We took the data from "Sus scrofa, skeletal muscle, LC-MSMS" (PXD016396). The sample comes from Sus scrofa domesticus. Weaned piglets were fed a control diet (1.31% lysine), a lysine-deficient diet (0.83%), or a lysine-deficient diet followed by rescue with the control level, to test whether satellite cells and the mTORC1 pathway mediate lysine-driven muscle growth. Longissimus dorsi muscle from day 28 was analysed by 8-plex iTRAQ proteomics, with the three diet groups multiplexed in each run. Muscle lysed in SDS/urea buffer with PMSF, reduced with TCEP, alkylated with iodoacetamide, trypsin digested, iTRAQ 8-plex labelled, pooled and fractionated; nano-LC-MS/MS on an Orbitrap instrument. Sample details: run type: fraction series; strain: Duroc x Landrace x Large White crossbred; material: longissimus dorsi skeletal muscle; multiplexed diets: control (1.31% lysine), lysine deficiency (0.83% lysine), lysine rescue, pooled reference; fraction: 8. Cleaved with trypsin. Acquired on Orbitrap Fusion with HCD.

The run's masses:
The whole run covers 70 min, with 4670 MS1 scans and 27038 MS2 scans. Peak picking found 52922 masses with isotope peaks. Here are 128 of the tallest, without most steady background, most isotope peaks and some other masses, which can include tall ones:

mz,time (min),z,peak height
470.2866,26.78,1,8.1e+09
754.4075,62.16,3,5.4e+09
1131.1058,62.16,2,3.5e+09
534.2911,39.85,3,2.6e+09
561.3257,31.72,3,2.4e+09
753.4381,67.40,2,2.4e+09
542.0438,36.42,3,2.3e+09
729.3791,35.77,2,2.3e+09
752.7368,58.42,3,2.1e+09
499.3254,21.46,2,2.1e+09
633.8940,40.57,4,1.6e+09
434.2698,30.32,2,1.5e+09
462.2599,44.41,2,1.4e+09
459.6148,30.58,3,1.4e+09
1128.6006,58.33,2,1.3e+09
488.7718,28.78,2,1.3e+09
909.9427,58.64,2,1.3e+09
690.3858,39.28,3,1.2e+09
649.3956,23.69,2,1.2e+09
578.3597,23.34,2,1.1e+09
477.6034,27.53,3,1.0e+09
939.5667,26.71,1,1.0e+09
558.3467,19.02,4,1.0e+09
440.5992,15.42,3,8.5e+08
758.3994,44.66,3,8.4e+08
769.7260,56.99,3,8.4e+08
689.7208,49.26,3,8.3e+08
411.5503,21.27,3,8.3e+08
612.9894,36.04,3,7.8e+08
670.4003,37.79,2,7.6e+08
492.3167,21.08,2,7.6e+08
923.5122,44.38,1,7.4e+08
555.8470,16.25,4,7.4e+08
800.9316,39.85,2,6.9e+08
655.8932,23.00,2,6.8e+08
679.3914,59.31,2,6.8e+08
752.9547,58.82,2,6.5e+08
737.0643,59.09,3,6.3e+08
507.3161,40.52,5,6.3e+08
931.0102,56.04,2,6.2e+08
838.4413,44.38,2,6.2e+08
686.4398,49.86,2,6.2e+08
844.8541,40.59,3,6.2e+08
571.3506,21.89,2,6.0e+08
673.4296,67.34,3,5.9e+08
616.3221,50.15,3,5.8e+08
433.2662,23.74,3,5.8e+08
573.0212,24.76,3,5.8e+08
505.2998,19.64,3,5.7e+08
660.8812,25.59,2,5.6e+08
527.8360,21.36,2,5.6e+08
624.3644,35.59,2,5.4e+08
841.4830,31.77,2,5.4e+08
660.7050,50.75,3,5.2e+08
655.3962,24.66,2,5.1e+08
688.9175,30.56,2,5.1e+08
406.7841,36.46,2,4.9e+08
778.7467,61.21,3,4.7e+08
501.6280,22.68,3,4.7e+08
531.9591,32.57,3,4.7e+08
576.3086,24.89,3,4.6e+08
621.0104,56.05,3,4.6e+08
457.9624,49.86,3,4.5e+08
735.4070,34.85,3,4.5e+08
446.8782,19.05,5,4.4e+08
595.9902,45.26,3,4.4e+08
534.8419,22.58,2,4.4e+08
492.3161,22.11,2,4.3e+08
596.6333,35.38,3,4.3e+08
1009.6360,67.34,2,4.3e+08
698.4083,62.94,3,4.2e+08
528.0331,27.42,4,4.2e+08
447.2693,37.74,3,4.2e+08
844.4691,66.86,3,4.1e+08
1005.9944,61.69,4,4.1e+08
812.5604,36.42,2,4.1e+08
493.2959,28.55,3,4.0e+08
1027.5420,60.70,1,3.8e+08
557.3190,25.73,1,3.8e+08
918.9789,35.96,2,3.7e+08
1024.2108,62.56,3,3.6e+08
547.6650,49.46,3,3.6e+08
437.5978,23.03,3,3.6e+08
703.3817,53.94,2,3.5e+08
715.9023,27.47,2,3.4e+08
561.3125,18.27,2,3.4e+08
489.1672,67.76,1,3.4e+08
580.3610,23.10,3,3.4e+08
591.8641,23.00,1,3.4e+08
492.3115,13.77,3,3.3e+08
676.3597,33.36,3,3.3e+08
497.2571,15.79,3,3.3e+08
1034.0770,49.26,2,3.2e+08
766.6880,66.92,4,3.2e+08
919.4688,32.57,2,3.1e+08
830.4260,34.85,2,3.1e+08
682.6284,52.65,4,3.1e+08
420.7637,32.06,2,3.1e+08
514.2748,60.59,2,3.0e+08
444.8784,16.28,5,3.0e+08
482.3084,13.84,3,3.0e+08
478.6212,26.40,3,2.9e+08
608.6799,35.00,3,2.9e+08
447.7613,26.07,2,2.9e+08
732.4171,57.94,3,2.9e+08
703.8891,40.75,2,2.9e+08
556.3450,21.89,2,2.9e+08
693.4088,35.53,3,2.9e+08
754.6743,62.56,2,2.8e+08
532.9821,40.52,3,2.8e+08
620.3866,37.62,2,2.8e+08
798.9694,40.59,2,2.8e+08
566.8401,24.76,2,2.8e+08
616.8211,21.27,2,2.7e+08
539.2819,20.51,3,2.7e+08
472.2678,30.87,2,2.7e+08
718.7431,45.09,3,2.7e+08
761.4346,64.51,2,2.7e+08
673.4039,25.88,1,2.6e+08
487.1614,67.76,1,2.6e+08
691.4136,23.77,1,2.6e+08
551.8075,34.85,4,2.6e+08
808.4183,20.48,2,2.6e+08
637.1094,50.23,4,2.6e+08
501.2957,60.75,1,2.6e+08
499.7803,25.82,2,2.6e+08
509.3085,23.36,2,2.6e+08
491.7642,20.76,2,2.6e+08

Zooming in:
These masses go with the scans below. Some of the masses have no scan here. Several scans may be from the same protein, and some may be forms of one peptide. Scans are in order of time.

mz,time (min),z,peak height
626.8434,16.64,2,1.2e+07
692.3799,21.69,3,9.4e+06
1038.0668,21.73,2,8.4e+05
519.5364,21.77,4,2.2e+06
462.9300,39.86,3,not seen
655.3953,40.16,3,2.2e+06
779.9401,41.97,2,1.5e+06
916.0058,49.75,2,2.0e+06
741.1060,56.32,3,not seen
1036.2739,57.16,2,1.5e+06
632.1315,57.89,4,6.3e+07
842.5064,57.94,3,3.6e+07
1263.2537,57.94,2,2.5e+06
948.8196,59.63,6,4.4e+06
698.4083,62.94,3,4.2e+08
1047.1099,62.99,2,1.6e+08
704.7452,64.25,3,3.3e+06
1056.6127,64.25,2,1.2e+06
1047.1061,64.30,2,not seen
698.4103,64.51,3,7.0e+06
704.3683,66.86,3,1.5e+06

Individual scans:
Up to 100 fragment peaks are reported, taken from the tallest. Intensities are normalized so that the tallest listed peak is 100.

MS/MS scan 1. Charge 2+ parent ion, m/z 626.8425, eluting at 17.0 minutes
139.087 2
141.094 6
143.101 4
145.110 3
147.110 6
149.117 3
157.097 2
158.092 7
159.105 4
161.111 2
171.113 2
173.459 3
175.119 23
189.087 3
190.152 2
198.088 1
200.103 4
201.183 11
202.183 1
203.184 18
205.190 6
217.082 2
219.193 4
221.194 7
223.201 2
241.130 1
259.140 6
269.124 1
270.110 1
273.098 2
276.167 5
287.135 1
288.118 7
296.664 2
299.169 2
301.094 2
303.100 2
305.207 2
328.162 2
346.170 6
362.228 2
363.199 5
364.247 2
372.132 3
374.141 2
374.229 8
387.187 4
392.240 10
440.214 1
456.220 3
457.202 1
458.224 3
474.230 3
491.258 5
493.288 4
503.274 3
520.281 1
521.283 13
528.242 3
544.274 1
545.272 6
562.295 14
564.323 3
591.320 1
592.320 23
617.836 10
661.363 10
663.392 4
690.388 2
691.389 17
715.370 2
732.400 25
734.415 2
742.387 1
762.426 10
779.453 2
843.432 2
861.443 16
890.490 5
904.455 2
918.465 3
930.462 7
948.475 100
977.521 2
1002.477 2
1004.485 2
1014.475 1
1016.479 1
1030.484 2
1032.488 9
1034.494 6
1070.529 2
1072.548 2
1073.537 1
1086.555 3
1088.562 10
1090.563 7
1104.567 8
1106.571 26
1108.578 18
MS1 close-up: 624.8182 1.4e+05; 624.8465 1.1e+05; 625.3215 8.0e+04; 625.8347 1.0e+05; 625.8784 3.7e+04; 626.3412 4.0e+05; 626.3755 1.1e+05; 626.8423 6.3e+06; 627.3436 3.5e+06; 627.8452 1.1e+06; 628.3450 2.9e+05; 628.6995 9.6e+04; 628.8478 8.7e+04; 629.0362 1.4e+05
Call: (itraq8)-SEAVAQSTR [99%]
Fragment ions:
175.12,y1
276.17,y2
363.20,y3
491.26,y4
562.30,y5
661.36,y6
732.40,y7
861.44,y8
521.28,b2
592.32,b3
691.39,b4
762.43,b5
890.49,b6
977.52,b7
158.09,y1-NH3
259.14,y2-NH3
346.17,y3-NH3
474.23,y4-NH3
545.27,y5-NH3
715.37,y7-NH3
843.43,y8-H2O
503.27,b2-H2O
364.25,a1
493.29,a2
617.84,precursor-H2O 2+
269.12,AQS-H2O internal
287.14,AQS internal
299.17,VAQ internal

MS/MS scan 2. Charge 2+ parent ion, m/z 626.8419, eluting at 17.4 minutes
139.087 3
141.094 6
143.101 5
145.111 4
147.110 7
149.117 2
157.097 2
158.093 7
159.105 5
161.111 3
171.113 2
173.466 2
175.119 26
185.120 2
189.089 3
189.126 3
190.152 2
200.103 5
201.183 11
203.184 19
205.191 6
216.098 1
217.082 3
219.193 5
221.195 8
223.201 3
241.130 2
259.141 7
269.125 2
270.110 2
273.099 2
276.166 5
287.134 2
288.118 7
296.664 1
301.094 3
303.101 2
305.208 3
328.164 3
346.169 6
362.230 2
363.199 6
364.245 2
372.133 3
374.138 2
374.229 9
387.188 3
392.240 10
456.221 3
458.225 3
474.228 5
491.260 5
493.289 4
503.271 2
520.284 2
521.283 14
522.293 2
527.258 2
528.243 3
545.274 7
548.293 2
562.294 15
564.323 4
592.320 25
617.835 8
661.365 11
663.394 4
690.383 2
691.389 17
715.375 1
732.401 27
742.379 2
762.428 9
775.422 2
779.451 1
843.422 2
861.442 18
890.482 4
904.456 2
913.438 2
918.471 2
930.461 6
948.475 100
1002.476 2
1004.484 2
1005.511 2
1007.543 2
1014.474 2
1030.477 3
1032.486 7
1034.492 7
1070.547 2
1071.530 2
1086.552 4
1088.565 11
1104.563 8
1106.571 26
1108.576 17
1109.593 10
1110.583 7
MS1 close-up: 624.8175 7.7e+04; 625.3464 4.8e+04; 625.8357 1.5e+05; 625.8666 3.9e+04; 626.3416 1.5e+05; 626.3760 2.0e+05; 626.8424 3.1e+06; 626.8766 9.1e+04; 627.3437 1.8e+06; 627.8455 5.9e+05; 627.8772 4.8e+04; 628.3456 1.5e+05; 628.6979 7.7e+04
Same precursor as scan 1 and at about the same time. The peaks in common include that scan's y1, y2, y3, y4, y5, y6, y7 and y8.
Call: (itraq8)-SEAVAQSTR [99%]
Fragment ions:
175.12,y1
276.17,y2
363.20,y3
491.26,y4
562.29,y5
661.37,y6
732.40,y7
861.44,y8
392.24,b1
521.28,b2
592.32,b3
691.39,b4
762.43,b5
890.48,b6
158.09,y1-NH3
259.14,y2-NH3
346.17,y3-NH3
474.23,y4-NH3
545.27,y5-NH3
715.38,y7-NH3
843.42,y8-H2O
503.27,b2-H2O
364.25,a1
493.29,a2
564.32,a3
663.39,a4
617.84,precursor-H2O 2+
269.13,AQS-H2O internal
287.13,AQS internal

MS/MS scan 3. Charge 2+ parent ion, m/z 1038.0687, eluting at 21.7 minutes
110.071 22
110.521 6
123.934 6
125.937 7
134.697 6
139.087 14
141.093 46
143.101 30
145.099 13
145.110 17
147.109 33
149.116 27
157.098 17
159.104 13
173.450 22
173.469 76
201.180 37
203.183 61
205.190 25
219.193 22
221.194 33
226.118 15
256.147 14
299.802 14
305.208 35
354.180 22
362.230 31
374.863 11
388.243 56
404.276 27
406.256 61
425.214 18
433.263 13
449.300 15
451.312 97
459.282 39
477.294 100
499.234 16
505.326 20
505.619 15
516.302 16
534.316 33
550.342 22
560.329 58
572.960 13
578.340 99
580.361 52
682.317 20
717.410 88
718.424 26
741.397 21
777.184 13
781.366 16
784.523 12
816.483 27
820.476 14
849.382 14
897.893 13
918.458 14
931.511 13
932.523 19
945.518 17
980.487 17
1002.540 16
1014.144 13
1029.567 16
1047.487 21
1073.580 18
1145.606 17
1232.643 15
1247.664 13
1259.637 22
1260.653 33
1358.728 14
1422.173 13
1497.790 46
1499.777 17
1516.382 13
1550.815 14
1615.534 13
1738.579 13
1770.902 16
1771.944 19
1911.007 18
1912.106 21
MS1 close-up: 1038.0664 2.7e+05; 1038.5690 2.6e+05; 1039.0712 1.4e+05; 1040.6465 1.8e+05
Call: (itraq8)-TATPQQAQEVHEK(itraq8) [99%]
Fragment ions:
451.31,y1
580.36,y2
717.41,y3
816.48,y4
945.52,y5
1073.58,y6
1497.79,y10
406.26,b1
477.29,b2
578.34,b3
931.51,b6
1002.54,b7
1259.64,b9
1358.73,b10
459.28,b2-H2O
560.33,b3-H2O
449.30,a2
550.34,a3
1029.57,precursor-NH3 2+
425.21,PQQA internal
110.07,H immonium
305.21,tag ion

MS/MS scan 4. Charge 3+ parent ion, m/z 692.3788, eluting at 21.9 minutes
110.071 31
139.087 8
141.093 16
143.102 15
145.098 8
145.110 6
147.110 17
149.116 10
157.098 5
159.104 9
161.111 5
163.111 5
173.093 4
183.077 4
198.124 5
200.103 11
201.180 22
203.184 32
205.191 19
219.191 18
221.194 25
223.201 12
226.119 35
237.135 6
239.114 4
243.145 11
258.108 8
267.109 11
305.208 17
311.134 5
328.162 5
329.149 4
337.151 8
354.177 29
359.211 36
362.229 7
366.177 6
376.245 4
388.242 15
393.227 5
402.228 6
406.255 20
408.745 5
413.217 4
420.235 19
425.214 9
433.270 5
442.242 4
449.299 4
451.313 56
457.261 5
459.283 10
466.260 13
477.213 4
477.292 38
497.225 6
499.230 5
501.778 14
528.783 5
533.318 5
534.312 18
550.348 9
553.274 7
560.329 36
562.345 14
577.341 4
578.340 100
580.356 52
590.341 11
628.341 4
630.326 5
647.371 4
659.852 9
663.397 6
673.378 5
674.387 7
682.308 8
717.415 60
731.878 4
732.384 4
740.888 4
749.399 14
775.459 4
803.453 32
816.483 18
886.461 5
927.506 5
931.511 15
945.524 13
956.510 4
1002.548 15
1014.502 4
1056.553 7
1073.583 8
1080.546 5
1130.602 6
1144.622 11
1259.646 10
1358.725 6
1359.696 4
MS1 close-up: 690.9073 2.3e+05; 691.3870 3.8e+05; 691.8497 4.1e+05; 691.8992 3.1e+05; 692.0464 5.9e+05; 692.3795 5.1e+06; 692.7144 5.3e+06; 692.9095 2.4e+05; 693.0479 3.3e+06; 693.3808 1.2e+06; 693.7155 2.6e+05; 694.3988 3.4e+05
The same neutral mass as scan 3, in a different charge state and at about the same time. Recurring here: scan 3's b9, b10, y1, y2, y3, y4, y5 and y6.
Call: (itraq8)-TATPQQAQEVHEK(itraq8) [99%]
Fragment ions:
451.31,y1
580.36,y2
717.42,y3
359.21,y3 2+
816.48,y4
408.75,y4 2+
945.52,y5
1073.58,y6
1144.62,y7
749.40,y10 2+
406.26,b1
477.29,b2
578.34,b3
803.45,b5
931.51,b6
1002.55,b7
1130.60,b8
1259.65,b9
1358.73,b10
562.35,y2-H2O
927.51,y5-H2O
1056.55,y6-NH3
528.78,y6-NH3 2+
740.89,y10-NH3 2+
459.28,b2-H2O
560.33,b3-H2O
449.30,a2
550.35,a3
775.46,a5
173.09,AT internal
198.12,PQ-CO internal
200.10,QA internal
226.12,PQ internal
237.14,VH internal
239.11,HE-CO internal
258.11,QE internal
267.11,HE internal
328.16,QQA internal
354.18,PQQ internal
366.18,EVH internal
425.21,PQQA internal
682.31,PQQAQE internal
110.07,H immonium

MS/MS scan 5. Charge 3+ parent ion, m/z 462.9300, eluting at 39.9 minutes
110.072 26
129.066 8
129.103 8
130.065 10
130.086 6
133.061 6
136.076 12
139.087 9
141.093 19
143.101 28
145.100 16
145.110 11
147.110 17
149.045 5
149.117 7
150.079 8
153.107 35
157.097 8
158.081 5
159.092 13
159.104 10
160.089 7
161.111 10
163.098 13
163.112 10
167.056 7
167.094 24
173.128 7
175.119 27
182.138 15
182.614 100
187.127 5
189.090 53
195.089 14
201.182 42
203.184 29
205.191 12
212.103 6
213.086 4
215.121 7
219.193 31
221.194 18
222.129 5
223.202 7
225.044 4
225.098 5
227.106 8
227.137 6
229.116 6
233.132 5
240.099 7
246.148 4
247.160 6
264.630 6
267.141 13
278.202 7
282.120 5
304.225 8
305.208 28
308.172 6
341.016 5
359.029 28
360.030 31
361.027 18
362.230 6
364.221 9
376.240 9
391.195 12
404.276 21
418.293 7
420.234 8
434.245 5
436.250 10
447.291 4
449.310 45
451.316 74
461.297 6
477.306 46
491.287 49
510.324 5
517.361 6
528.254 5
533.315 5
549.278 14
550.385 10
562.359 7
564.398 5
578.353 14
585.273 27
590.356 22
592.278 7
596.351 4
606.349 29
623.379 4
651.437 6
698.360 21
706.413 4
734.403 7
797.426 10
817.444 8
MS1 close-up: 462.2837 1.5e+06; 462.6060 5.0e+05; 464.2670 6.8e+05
Call: (itraq8)-WVVLGHSER [95%]
Fragment ions:
175.12,y1
391.20,y3
528.25,y4
264.63,y4 2+
585.27,y5
698.36,y6
797.43,y7
590.36,b2
533.32,b7-H2O 2+
110.07,H immonium
159.09,W immonium

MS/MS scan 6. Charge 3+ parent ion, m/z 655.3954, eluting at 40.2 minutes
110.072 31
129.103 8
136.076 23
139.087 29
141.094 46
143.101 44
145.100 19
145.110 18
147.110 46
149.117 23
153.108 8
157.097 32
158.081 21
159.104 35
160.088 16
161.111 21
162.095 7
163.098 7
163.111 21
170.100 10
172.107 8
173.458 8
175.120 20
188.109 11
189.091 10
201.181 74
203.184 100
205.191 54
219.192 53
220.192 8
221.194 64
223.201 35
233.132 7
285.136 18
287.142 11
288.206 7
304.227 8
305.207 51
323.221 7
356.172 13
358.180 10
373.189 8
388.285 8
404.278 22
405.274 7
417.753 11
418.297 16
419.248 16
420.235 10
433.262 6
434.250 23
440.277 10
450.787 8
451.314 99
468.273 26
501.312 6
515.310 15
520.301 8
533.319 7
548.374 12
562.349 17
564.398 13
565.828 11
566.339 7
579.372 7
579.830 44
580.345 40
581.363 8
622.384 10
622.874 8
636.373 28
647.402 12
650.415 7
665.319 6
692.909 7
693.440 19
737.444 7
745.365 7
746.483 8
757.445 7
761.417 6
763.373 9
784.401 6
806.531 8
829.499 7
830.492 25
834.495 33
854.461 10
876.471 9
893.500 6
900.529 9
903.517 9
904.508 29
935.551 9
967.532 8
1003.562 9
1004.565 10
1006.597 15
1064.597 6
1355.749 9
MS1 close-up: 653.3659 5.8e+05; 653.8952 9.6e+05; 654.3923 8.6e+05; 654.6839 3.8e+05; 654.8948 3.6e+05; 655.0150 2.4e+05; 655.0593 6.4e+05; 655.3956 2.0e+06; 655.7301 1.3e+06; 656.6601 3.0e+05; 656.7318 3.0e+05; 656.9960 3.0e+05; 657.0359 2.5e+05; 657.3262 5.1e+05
Call: (itraq8)-YK(itraq8)EELIEK(itraq8) [90%]
Fragment ions:
451.31,y1
693.44,y3
806.53,y4
935.55,y5
1064.60,y6
468.27,b1
450.79,b2 2+
515.31,b3 2+
579.83,b4 2+
636.37,b5 2+
692.91,b6 2+
757.45,b7 2+
562.35,y2-H2O
440.28,a1
136.08,Y immonium

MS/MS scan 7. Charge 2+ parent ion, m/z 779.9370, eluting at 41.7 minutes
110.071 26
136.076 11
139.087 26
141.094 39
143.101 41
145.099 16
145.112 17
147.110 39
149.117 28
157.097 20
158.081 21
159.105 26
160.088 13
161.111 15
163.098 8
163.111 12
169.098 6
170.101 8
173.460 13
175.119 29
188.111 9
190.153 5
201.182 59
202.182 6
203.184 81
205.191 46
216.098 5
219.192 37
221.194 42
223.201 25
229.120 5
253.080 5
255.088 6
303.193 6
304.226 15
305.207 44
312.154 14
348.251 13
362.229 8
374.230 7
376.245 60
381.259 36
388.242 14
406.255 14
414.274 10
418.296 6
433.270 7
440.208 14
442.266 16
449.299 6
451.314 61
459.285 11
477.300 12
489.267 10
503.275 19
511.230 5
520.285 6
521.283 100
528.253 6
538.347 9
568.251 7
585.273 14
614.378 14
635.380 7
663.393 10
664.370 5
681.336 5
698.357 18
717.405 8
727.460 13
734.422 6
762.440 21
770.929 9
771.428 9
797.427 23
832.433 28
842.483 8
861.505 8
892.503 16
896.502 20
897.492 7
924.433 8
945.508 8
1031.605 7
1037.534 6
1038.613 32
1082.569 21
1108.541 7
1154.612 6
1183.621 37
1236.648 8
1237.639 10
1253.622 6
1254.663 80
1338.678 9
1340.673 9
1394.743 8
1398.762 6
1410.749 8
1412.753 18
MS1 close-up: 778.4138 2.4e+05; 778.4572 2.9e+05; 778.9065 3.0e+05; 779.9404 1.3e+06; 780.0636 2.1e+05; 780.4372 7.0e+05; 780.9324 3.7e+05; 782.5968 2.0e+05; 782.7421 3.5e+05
Against scan 5, the neutral mass is about 172.09 Da heavier. Recurring here: scan 5's y1, y4, y5, y6 and y7. Shifted by that mass: that scan's b2 to 762.44 (b4 here).
Call: (itraq8)-ATWVVLGHSER [99%]
Fragment ions:
175.12,y1
528.25,y4
585.27,y5
698.36,y6
797.43,y7
896.50,y8
1082.57,y9
1183.62,y10
376.25,b1
477.30,b2
762.44,b4
861.51,b5
1031.61,b7
511.23,y4-NH3
568.25,y5-NH3
681.34,y6-NH3
459.29,b2-H2O
348.25,a1
449.30,a2
635.38,a3
770.93,precursor-H2O 2+
771.43,precursor-NH3 2+
110.07,H immonium

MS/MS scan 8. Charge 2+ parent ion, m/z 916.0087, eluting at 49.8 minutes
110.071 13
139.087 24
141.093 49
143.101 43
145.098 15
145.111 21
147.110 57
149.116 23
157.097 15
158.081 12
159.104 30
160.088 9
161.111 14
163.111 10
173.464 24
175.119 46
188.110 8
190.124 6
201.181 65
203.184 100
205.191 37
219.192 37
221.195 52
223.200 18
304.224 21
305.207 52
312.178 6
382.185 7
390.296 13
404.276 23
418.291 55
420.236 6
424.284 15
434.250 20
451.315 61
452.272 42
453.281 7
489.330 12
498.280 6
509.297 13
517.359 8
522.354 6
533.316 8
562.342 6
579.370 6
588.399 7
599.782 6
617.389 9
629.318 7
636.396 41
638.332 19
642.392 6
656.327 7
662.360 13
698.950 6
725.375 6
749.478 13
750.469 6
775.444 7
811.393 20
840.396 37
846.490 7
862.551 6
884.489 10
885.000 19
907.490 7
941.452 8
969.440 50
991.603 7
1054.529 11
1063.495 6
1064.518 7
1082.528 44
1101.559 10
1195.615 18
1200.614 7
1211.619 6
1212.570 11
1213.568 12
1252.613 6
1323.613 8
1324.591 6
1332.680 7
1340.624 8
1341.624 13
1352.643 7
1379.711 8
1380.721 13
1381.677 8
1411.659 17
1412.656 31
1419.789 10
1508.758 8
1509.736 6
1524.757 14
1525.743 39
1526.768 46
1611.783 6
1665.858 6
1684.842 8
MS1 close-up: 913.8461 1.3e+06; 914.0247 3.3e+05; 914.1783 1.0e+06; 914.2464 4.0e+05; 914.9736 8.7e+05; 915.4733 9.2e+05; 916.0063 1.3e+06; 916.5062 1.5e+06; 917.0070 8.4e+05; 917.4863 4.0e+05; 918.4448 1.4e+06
Call: (itraq8)-FGESDELIGQK(itraq8) [99%]
Fragment ions:
451.32,y1
579.37,y2
636.40,y3
749.48,y4
862.55,y5
991.60,y6
1379.71,y10
452.27,b1
509.30,b2
638.33,b3
725.38,b4
840.40,b5
969.44,b6
1082.53,b7
1195.62,b8
1252.61,b9
1380.72,b10
562.34,y2-NH3
1064.52,b7-H2O
424.28,a1
1054.53,a7
907.49,precursor-NH3 2+

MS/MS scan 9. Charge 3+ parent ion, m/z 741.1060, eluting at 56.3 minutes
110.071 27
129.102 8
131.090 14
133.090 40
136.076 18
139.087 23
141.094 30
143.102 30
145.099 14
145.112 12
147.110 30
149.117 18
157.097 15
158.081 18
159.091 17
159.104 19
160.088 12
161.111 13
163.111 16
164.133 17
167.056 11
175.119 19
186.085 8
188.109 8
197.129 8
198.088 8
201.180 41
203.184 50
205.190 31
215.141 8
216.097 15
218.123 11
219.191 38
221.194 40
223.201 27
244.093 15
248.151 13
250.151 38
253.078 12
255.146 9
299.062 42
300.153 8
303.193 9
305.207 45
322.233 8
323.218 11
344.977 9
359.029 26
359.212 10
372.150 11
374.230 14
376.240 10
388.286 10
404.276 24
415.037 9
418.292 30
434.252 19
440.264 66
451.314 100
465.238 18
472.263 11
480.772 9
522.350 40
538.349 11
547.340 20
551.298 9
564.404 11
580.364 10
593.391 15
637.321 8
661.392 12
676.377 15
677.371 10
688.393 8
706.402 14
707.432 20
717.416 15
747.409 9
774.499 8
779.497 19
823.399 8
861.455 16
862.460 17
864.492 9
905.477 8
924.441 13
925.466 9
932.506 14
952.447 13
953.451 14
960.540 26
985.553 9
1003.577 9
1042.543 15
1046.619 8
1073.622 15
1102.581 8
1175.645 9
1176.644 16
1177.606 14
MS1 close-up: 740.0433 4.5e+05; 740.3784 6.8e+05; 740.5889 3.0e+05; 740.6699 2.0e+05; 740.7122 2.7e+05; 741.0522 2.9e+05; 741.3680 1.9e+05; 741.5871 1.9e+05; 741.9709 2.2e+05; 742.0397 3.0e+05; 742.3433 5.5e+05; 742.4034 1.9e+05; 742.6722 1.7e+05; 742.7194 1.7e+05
Call: K(itraq8)NNLGELINTLNAAK(itraq8) [90%]
Fragment ions:
451.31,y1
522.35,y2
593.39,y3
707.43,y4
547.34,b2
661.39,b3
960.54,b6
480.77,b6 2+
1073.62,b7
472.26,b6-NH3 2+

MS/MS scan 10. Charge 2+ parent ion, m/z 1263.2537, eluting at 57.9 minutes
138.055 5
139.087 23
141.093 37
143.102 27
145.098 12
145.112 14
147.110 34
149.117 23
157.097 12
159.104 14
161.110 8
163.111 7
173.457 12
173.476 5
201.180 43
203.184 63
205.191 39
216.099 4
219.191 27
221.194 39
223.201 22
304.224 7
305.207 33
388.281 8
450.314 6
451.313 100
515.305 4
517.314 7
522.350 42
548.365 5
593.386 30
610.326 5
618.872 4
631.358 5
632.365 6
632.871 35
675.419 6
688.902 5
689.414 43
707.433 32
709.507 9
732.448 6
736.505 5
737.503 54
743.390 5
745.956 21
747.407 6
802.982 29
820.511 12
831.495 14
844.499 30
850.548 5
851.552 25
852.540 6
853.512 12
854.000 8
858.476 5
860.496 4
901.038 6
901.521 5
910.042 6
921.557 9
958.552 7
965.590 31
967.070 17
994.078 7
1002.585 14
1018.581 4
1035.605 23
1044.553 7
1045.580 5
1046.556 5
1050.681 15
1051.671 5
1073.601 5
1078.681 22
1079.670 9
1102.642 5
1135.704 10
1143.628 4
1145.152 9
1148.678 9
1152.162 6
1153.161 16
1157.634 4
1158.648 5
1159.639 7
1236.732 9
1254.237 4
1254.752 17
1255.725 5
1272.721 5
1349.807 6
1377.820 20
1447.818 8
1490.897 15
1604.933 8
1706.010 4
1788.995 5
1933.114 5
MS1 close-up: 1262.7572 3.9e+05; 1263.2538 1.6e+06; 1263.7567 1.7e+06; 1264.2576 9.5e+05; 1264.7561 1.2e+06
Relative to scan 9, the neutral mass is about 304.20 Da heavier. Recurring here: that scan's y1, y2, y3 and y4. Moved by the same mass: scan 9's b2 to 851.55, b3 to 965.59, b7 to 1377.82.
Call: (itraq8)-K(itraq8)NNLGELINTLNAAK(itraq8) [99%]
Fragment ions:
451.31,y1
522.35,y2
593.39,y3
707.43,y4
820.51,y5
921.56,y6
1035.61,y7
1148.68,y8
1447.82,y11
1789.00,y14
737.50,b1
851.55,b2
965.59,b3
1078.68,b4
1135.70,b5
1377.82,b7
689.41,b7 2+
1490.90,b8
745.96,b8 2+
1604.93,b9
802.98,b9 2+
1706.01,b10
853.51,b10 2+
910.04,b11 2+
1933.11,b12
967.07,b12 2+
1002.59,b13 2+
1018.58,y7-NH3
844.50,b10-H2O 2+
901.04,b11-H2O 2+
901.52,b11-NH3 2+
958.55,b12-NH3 2+
994.08,b13-NH3 2+
709.51,a1
1050.68,a4
1254.24,precursor-H2O 2+
1254.75,precursor-NH3 2+

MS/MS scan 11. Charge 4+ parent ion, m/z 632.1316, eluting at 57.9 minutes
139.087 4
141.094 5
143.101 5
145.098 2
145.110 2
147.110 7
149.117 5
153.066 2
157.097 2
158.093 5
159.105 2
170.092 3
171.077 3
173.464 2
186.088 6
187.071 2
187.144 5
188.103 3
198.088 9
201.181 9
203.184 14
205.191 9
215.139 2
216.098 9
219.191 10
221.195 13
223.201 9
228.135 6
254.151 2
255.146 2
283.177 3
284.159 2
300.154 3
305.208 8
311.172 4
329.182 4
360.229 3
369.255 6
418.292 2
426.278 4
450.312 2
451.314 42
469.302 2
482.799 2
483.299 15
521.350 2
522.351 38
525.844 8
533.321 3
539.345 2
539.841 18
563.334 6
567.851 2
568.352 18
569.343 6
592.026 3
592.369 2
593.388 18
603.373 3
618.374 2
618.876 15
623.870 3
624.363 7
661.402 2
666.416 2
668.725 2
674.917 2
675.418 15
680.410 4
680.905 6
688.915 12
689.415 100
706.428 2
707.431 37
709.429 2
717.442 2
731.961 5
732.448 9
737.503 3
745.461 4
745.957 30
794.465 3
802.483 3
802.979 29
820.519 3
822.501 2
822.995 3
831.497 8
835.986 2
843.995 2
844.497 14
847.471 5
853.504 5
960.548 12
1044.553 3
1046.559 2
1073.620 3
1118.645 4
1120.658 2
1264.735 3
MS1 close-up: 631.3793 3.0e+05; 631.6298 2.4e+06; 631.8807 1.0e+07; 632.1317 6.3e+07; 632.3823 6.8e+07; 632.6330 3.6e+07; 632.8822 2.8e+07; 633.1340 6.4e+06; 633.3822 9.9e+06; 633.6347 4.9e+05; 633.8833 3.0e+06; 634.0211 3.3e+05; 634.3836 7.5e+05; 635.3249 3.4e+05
The same neutral mass as scan 10, in a different charge state and at about the same time. Shared peaks include that scan's b8 2+, b9 2+, b10 2+, y1, y2, y3, y4 and y5.
Call: (itraq8)-K(itraq8)NNLGELINTLNAAK(itraq8) [99%]
Fragment ions:
451.31,y1
522.35,y2
593.39,y3
707.43,y4
820.52,y5
737.50,b1
369.26,b1 2+
426.28,b2 2+
483.30,b3 2+
539.84,b4 2+
568.35,b5 2+
1264.74,b6
689.42,b7 2+
745.96,b8 2+
802.98,b9 2+
853.50,b10 2+
623.87,b6-H2O 2+
624.36,b6-NH3 2+
680.41,b7-H2O 2+
680.91,b7-NH3 2+
794.47,b9-NH3 2+
844.50,b10-H2O 2+
158.09,NA-CO internal
186.09,NA internal
187.07,GE internal
187.14,TL-CO internal
188.10,NT-CO internal
198.09,NT-H2O internal
215.14,TL internal
216.10,NT internal
228.14,NL internal
300.15,LGE internal
311.17,INT-H2O internal
329.18,INT internal
305.21,tag ion

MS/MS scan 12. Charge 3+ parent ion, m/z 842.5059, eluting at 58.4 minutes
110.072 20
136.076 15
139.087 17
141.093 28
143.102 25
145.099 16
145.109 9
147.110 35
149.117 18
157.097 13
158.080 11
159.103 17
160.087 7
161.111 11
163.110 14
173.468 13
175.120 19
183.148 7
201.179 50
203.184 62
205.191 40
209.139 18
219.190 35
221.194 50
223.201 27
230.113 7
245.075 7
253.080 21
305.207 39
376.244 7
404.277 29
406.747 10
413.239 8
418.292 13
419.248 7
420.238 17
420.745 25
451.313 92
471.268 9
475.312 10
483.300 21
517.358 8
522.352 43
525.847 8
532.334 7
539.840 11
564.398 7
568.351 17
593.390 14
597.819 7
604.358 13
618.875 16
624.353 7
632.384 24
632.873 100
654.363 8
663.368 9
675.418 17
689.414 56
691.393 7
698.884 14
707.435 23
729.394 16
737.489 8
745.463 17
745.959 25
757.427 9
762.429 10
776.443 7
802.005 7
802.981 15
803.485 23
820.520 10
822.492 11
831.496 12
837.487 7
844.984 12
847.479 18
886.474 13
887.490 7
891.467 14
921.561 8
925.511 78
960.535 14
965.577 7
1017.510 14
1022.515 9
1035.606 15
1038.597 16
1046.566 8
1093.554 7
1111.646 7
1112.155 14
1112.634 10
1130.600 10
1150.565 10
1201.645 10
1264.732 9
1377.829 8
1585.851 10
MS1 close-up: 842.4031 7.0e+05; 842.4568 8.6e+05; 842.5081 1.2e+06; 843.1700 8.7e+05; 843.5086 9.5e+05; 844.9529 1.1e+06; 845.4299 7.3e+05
The same neutral mass as scan 11, at another charge and at about the same time. Recurring here: that scan's b7 2+, b8 2+, b9 2+, y1, y2, y3, y4 and y5.
Call: (itraq8)-K(itraq8)NNLGELINTLNAAK(itraq8) [99%]
Fragment ions:
451.31,y1
522.35,y2
593.39,y3
707.44,y4
820.52,y5
921.56,y6
1035.61,y7
965.58,b3
483.30,b3 2+
539.84,b4 2+
568.35,b5 2+
1264.73,b6
632.87,b6 2+
1377.83,b7
689.41,b7 2+
745.96,b8 2+
802.98,b9 2+
803.49,y5-NH3
624.35,b6-NH3 2+
844.98,b10-NH3 2+
413.24,LGEL internal

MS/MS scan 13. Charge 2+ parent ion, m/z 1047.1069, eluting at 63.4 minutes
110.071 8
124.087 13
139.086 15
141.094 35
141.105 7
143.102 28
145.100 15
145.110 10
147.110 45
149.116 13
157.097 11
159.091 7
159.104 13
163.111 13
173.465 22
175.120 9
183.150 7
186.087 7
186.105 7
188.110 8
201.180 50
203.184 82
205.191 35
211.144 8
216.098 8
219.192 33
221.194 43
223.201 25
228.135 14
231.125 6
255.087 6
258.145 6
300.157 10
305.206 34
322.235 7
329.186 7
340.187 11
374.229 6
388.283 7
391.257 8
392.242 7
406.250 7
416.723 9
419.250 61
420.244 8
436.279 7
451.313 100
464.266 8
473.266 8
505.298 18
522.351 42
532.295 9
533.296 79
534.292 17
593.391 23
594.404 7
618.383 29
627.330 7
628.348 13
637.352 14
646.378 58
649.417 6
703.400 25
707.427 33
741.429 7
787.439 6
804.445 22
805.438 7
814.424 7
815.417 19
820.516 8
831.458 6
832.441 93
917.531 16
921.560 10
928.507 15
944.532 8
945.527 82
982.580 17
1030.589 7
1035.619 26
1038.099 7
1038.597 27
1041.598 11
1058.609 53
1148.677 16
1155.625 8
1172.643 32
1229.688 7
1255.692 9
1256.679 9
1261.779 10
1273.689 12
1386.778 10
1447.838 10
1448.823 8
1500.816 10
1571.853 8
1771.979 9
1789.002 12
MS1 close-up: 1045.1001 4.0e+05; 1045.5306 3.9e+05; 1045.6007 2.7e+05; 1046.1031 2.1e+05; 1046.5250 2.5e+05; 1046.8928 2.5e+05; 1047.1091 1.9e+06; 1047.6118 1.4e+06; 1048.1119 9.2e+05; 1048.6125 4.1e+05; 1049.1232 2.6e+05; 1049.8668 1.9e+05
Relative to scan 9, this peptide measures about 128.10 Da lighter. The peaks in common include scan 9's y1, y2, y3 and y4. Shifted by that mass: that scan's b2 to 419.25 (b1 here), b3 to 533.30 (b2 here), b6 to 832.44 (b5 here), b7 to 945.53 (b6 here).
Call: (itraq8)-NNLGELINTLNAAK(itraq8) [99%]
Fragment ions:
451.31,y1
522.35,y2
593.39,y3
707.43,y4
820.52,y5
921.56,y6
1035.62,y7
1148.68,y8
1261.78,y9
1447.84,y11
419.25,b1
533.30,b2
646.38,b3
703.40,b4
832.44,b5
945.53,b6
1058.61,b7
1172.64,b8
1273.69,b9
1386.78,b10
1500.82,b11
1571.85,b12
814.42,b5-H2O
815.42,b5-NH3
928.51,b6-NH3
1041.60,b7-NH3
1155.63,b8-NH3
1255.69,b9-H2O
1256.68,b9-NH3
391.26,a1
505.30,a2
618.38,a3
804.45,a5
917.53,a6
1038.10,precursor-H2O 2+
1038.60,precursor-NH3 2+
186.09,NA internal
216.10,NT internal
228.14,NL internal

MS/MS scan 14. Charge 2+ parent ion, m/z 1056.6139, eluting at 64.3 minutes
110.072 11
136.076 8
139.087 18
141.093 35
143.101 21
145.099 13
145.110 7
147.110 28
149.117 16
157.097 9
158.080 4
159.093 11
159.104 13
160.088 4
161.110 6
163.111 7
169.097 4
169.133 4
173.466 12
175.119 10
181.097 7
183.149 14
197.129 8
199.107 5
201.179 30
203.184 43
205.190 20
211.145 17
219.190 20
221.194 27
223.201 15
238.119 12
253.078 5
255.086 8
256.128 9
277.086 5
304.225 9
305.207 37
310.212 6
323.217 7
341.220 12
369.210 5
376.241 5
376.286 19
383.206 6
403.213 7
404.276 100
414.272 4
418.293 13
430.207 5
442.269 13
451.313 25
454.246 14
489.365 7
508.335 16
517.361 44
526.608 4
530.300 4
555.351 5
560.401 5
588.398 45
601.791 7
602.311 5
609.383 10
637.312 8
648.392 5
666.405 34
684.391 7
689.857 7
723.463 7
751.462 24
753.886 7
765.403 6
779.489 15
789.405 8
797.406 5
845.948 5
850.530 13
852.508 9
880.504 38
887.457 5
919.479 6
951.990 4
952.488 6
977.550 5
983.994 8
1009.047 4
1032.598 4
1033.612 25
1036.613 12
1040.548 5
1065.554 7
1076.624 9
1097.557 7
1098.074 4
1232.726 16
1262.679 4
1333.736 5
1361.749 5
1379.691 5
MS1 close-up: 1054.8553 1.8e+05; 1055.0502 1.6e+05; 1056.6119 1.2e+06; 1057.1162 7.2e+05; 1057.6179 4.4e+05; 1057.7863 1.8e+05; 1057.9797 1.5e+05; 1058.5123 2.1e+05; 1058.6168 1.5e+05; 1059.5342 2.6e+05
Call: (itraq8)-VLAYEPVWAIGTGK(itraq8) [99%]
Fragment ions:
451.31,y1
508.34,y2
609.38,y3
666.41,y4
779.49,y5
850.53,y6
1036.61,y7
1232.73,y9
1361.75,y10
404.28,b1
517.36,b2
588.40,b3
751.46,b4
880.50,b5
977.55,b6
1076.62,b7
1333.74,b9
648.39,y4-H2O
376.29,a1
489.37,a2
560.40,a3
723.46,a4
852.51,a5
383.21,PVW internal
136.08,Y immonium
159.09,W immonium

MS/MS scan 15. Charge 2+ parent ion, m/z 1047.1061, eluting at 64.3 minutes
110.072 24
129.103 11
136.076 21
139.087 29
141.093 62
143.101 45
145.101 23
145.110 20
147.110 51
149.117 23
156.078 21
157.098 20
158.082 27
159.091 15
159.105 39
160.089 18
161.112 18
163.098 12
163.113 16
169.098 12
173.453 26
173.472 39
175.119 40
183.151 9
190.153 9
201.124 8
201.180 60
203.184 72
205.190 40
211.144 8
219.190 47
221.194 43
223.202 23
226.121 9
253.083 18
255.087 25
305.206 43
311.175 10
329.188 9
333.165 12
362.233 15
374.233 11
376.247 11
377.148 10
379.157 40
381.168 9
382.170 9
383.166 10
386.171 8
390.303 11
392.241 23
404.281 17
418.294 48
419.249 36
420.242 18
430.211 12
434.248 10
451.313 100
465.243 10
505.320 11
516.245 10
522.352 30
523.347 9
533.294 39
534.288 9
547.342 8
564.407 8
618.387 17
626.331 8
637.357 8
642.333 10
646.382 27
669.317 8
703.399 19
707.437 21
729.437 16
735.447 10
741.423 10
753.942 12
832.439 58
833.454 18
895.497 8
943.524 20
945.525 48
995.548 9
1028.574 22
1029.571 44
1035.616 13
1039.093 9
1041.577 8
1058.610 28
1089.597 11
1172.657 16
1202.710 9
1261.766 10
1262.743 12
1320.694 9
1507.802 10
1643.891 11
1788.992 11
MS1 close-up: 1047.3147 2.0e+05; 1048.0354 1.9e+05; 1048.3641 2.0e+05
Same precursor as scan 13. Shared peaks include scan 13's b6, b7, b8, y1, y2, y4, y7 and y9.
Call: (itraq8)-NNLGELINTLNAAK(itraq8) [99%]
Fragment ions:
451.31,y1
522.35,y2
707.44,y4
1035.62,y7
1261.77,y9
419.25,b1
533.29,b2
646.38,b3
703.40,b4
832.44,b5
945.53,b6
1058.61,b7
1172.66,b8
505.32,y2-NH3
1041.58,b7-NH3
618.39,a3

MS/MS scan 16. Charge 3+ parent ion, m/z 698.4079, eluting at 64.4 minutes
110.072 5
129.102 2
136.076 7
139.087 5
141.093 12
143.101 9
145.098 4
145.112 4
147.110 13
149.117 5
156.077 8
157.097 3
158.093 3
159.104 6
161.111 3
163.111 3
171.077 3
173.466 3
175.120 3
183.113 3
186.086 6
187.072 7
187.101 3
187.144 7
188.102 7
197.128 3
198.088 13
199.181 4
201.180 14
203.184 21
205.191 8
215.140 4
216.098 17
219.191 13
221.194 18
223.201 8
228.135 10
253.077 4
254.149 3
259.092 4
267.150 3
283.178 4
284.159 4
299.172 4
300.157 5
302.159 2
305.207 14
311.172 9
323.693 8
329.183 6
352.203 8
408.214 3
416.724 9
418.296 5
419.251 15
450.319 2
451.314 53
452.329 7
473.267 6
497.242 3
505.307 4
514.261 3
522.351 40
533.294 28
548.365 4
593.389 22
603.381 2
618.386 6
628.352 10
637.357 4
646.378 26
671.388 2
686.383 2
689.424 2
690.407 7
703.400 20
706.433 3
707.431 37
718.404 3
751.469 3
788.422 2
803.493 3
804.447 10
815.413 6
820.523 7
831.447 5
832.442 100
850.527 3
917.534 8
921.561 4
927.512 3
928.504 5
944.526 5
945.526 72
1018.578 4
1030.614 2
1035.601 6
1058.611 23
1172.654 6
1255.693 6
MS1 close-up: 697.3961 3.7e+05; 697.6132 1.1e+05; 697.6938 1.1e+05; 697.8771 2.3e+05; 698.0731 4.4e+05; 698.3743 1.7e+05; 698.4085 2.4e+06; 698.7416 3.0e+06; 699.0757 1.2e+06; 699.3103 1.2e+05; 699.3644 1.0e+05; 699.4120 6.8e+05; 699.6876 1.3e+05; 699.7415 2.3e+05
The same neutral mass as scan 13, in a different charge state. The peaks in common include scan 13's b8, y1, y2, y3, y4, y5, y6 and y7.
Call: (itraq8)-NNLGELINTLNAAK(itraq8) [99%]
Fragment ions:
451.31,y1
522.35,y2
593.39,y3
707.43,y4
820.52,y5
921.56,y6
1035.60,y7
419.25,b1
533.29,b2
646.38,b3
703.40,b4
832.44,b5
945.53,b6
1058.61,b7
1172.65,b8
689.42,y4-H2O
690.41,y4-NH3
803.49,y5-NH3
1018.58,y7-NH3
686.38,b4-NH3
815.41,b5-NH3
927.51,b6-H2O
928.50,b6-NH3
1255.69,b9-H2O
505.31,a2
618.39,a3
804.45,a5
917.53,a6
1030.61,a7
158.09,NA-CO internal
186.09,NA internal
187.07,GE internal
187.14,TL-CO internal
188.10,NT-CO internal
197.13,TL-H2O internal
198.09,NT-H2O internal
215.14,TL internal
216.10,NT internal
228.14,NL internal
299.17,LNA internal
311.17,INT-H2O internal
329.18,INT internal

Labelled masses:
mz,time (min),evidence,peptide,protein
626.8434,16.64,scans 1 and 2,(itraq8)-SEAVAQSTR,Triosephosphate isomerase (A0A8D1F0W1)
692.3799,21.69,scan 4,(itraq8)-TATPQQAQEVHEK(itraq8),Triosephosphate isomerase (A0A8D1F0W1)
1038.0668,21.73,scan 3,(itraq8)-TATPQQAQEVHEK(itraq8),Triosephosphate isomerase (A0A8D1F0W1)
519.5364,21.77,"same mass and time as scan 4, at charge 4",(itraq8)-TATPQQAQEVHEK(itraq8),Triosephosphate isomerase (A0A8D1F0W1)
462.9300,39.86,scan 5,(itraq8)-WVVLGHSER,Triosephosphate isomerase (A0A8D1F0W1)
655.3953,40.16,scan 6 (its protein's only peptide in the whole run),(itraq8)-YK(itraq8)EELIEK(itraq8),RPL26L1 (rests on one peptide)
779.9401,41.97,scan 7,(itraq8)-ATWVVLGHSER,Triosephosphate isomerase (A0A8D1F0W1)
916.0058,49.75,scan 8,(itraq8)-FGESDELIGQK(itraq8),Triosephosphate isomerase (A0A8D1F0W1)
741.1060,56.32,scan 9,K(itraq8)NNLGELINTLNAAK(itraq8),Triosephosphate isomerase (A0A8D1F0W1)
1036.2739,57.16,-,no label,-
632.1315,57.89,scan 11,(itraq8)-K(itraq8)NNLGELINTLNAAK(itraq8),Triosephosphate isomerase (A0A8D1F0W1)
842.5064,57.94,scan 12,(itraq8)-K(itraq8)NNLGELINTLNAAK(itraq8),Triosephosphate isomerase (A0A8D1F0W1)
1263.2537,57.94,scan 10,(itraq8)-K(itraq8)NNLGELINTLNAAK(itraq8),Triosephosphate isomerase (A0A8D1F0W1)
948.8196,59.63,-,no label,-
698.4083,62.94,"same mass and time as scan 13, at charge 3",(itraq8)-NNLGELINTLNAAK(itraq8),Triosephosphate isomerase (A0A8D1F0W1)
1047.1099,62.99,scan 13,(itraq8)-NNLGELINTLNAAK(itraq8),Triosephosphate isomerase (A0A8D1F0W1)
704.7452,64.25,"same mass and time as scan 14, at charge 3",(itraq8)-VLAYEPVWAIGTGK(itraq8),Triosephosphate isomerase (A0A8D1F0W1)
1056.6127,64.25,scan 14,(itraq8)-VLAYEPVWAIGTGK(itraq8),Triosephosphate isomerase (A0A8D1F0W1)
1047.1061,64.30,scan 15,(itraq8)-NNLGELINTLNAAK(itraq8),Triosephosphate isomerase (A0A8D1F0W1)
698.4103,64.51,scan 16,(itraq8)-NNLGELINTLNAAK(itraq8),Triosephosphate isomerase (A0A8D1F0W1)
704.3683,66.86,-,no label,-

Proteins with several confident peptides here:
- Scans 1, 2, 3, 4, 5, 7, 8, 9, 10, 11, 12, 13, 14, 15 and 16: 8 peptides of Triosephosphate isomerase (A0A8D1F0W1). These scans cover residues 56-70, 126-136, 140-150, 199-225 and 235-243 of its 320 residues.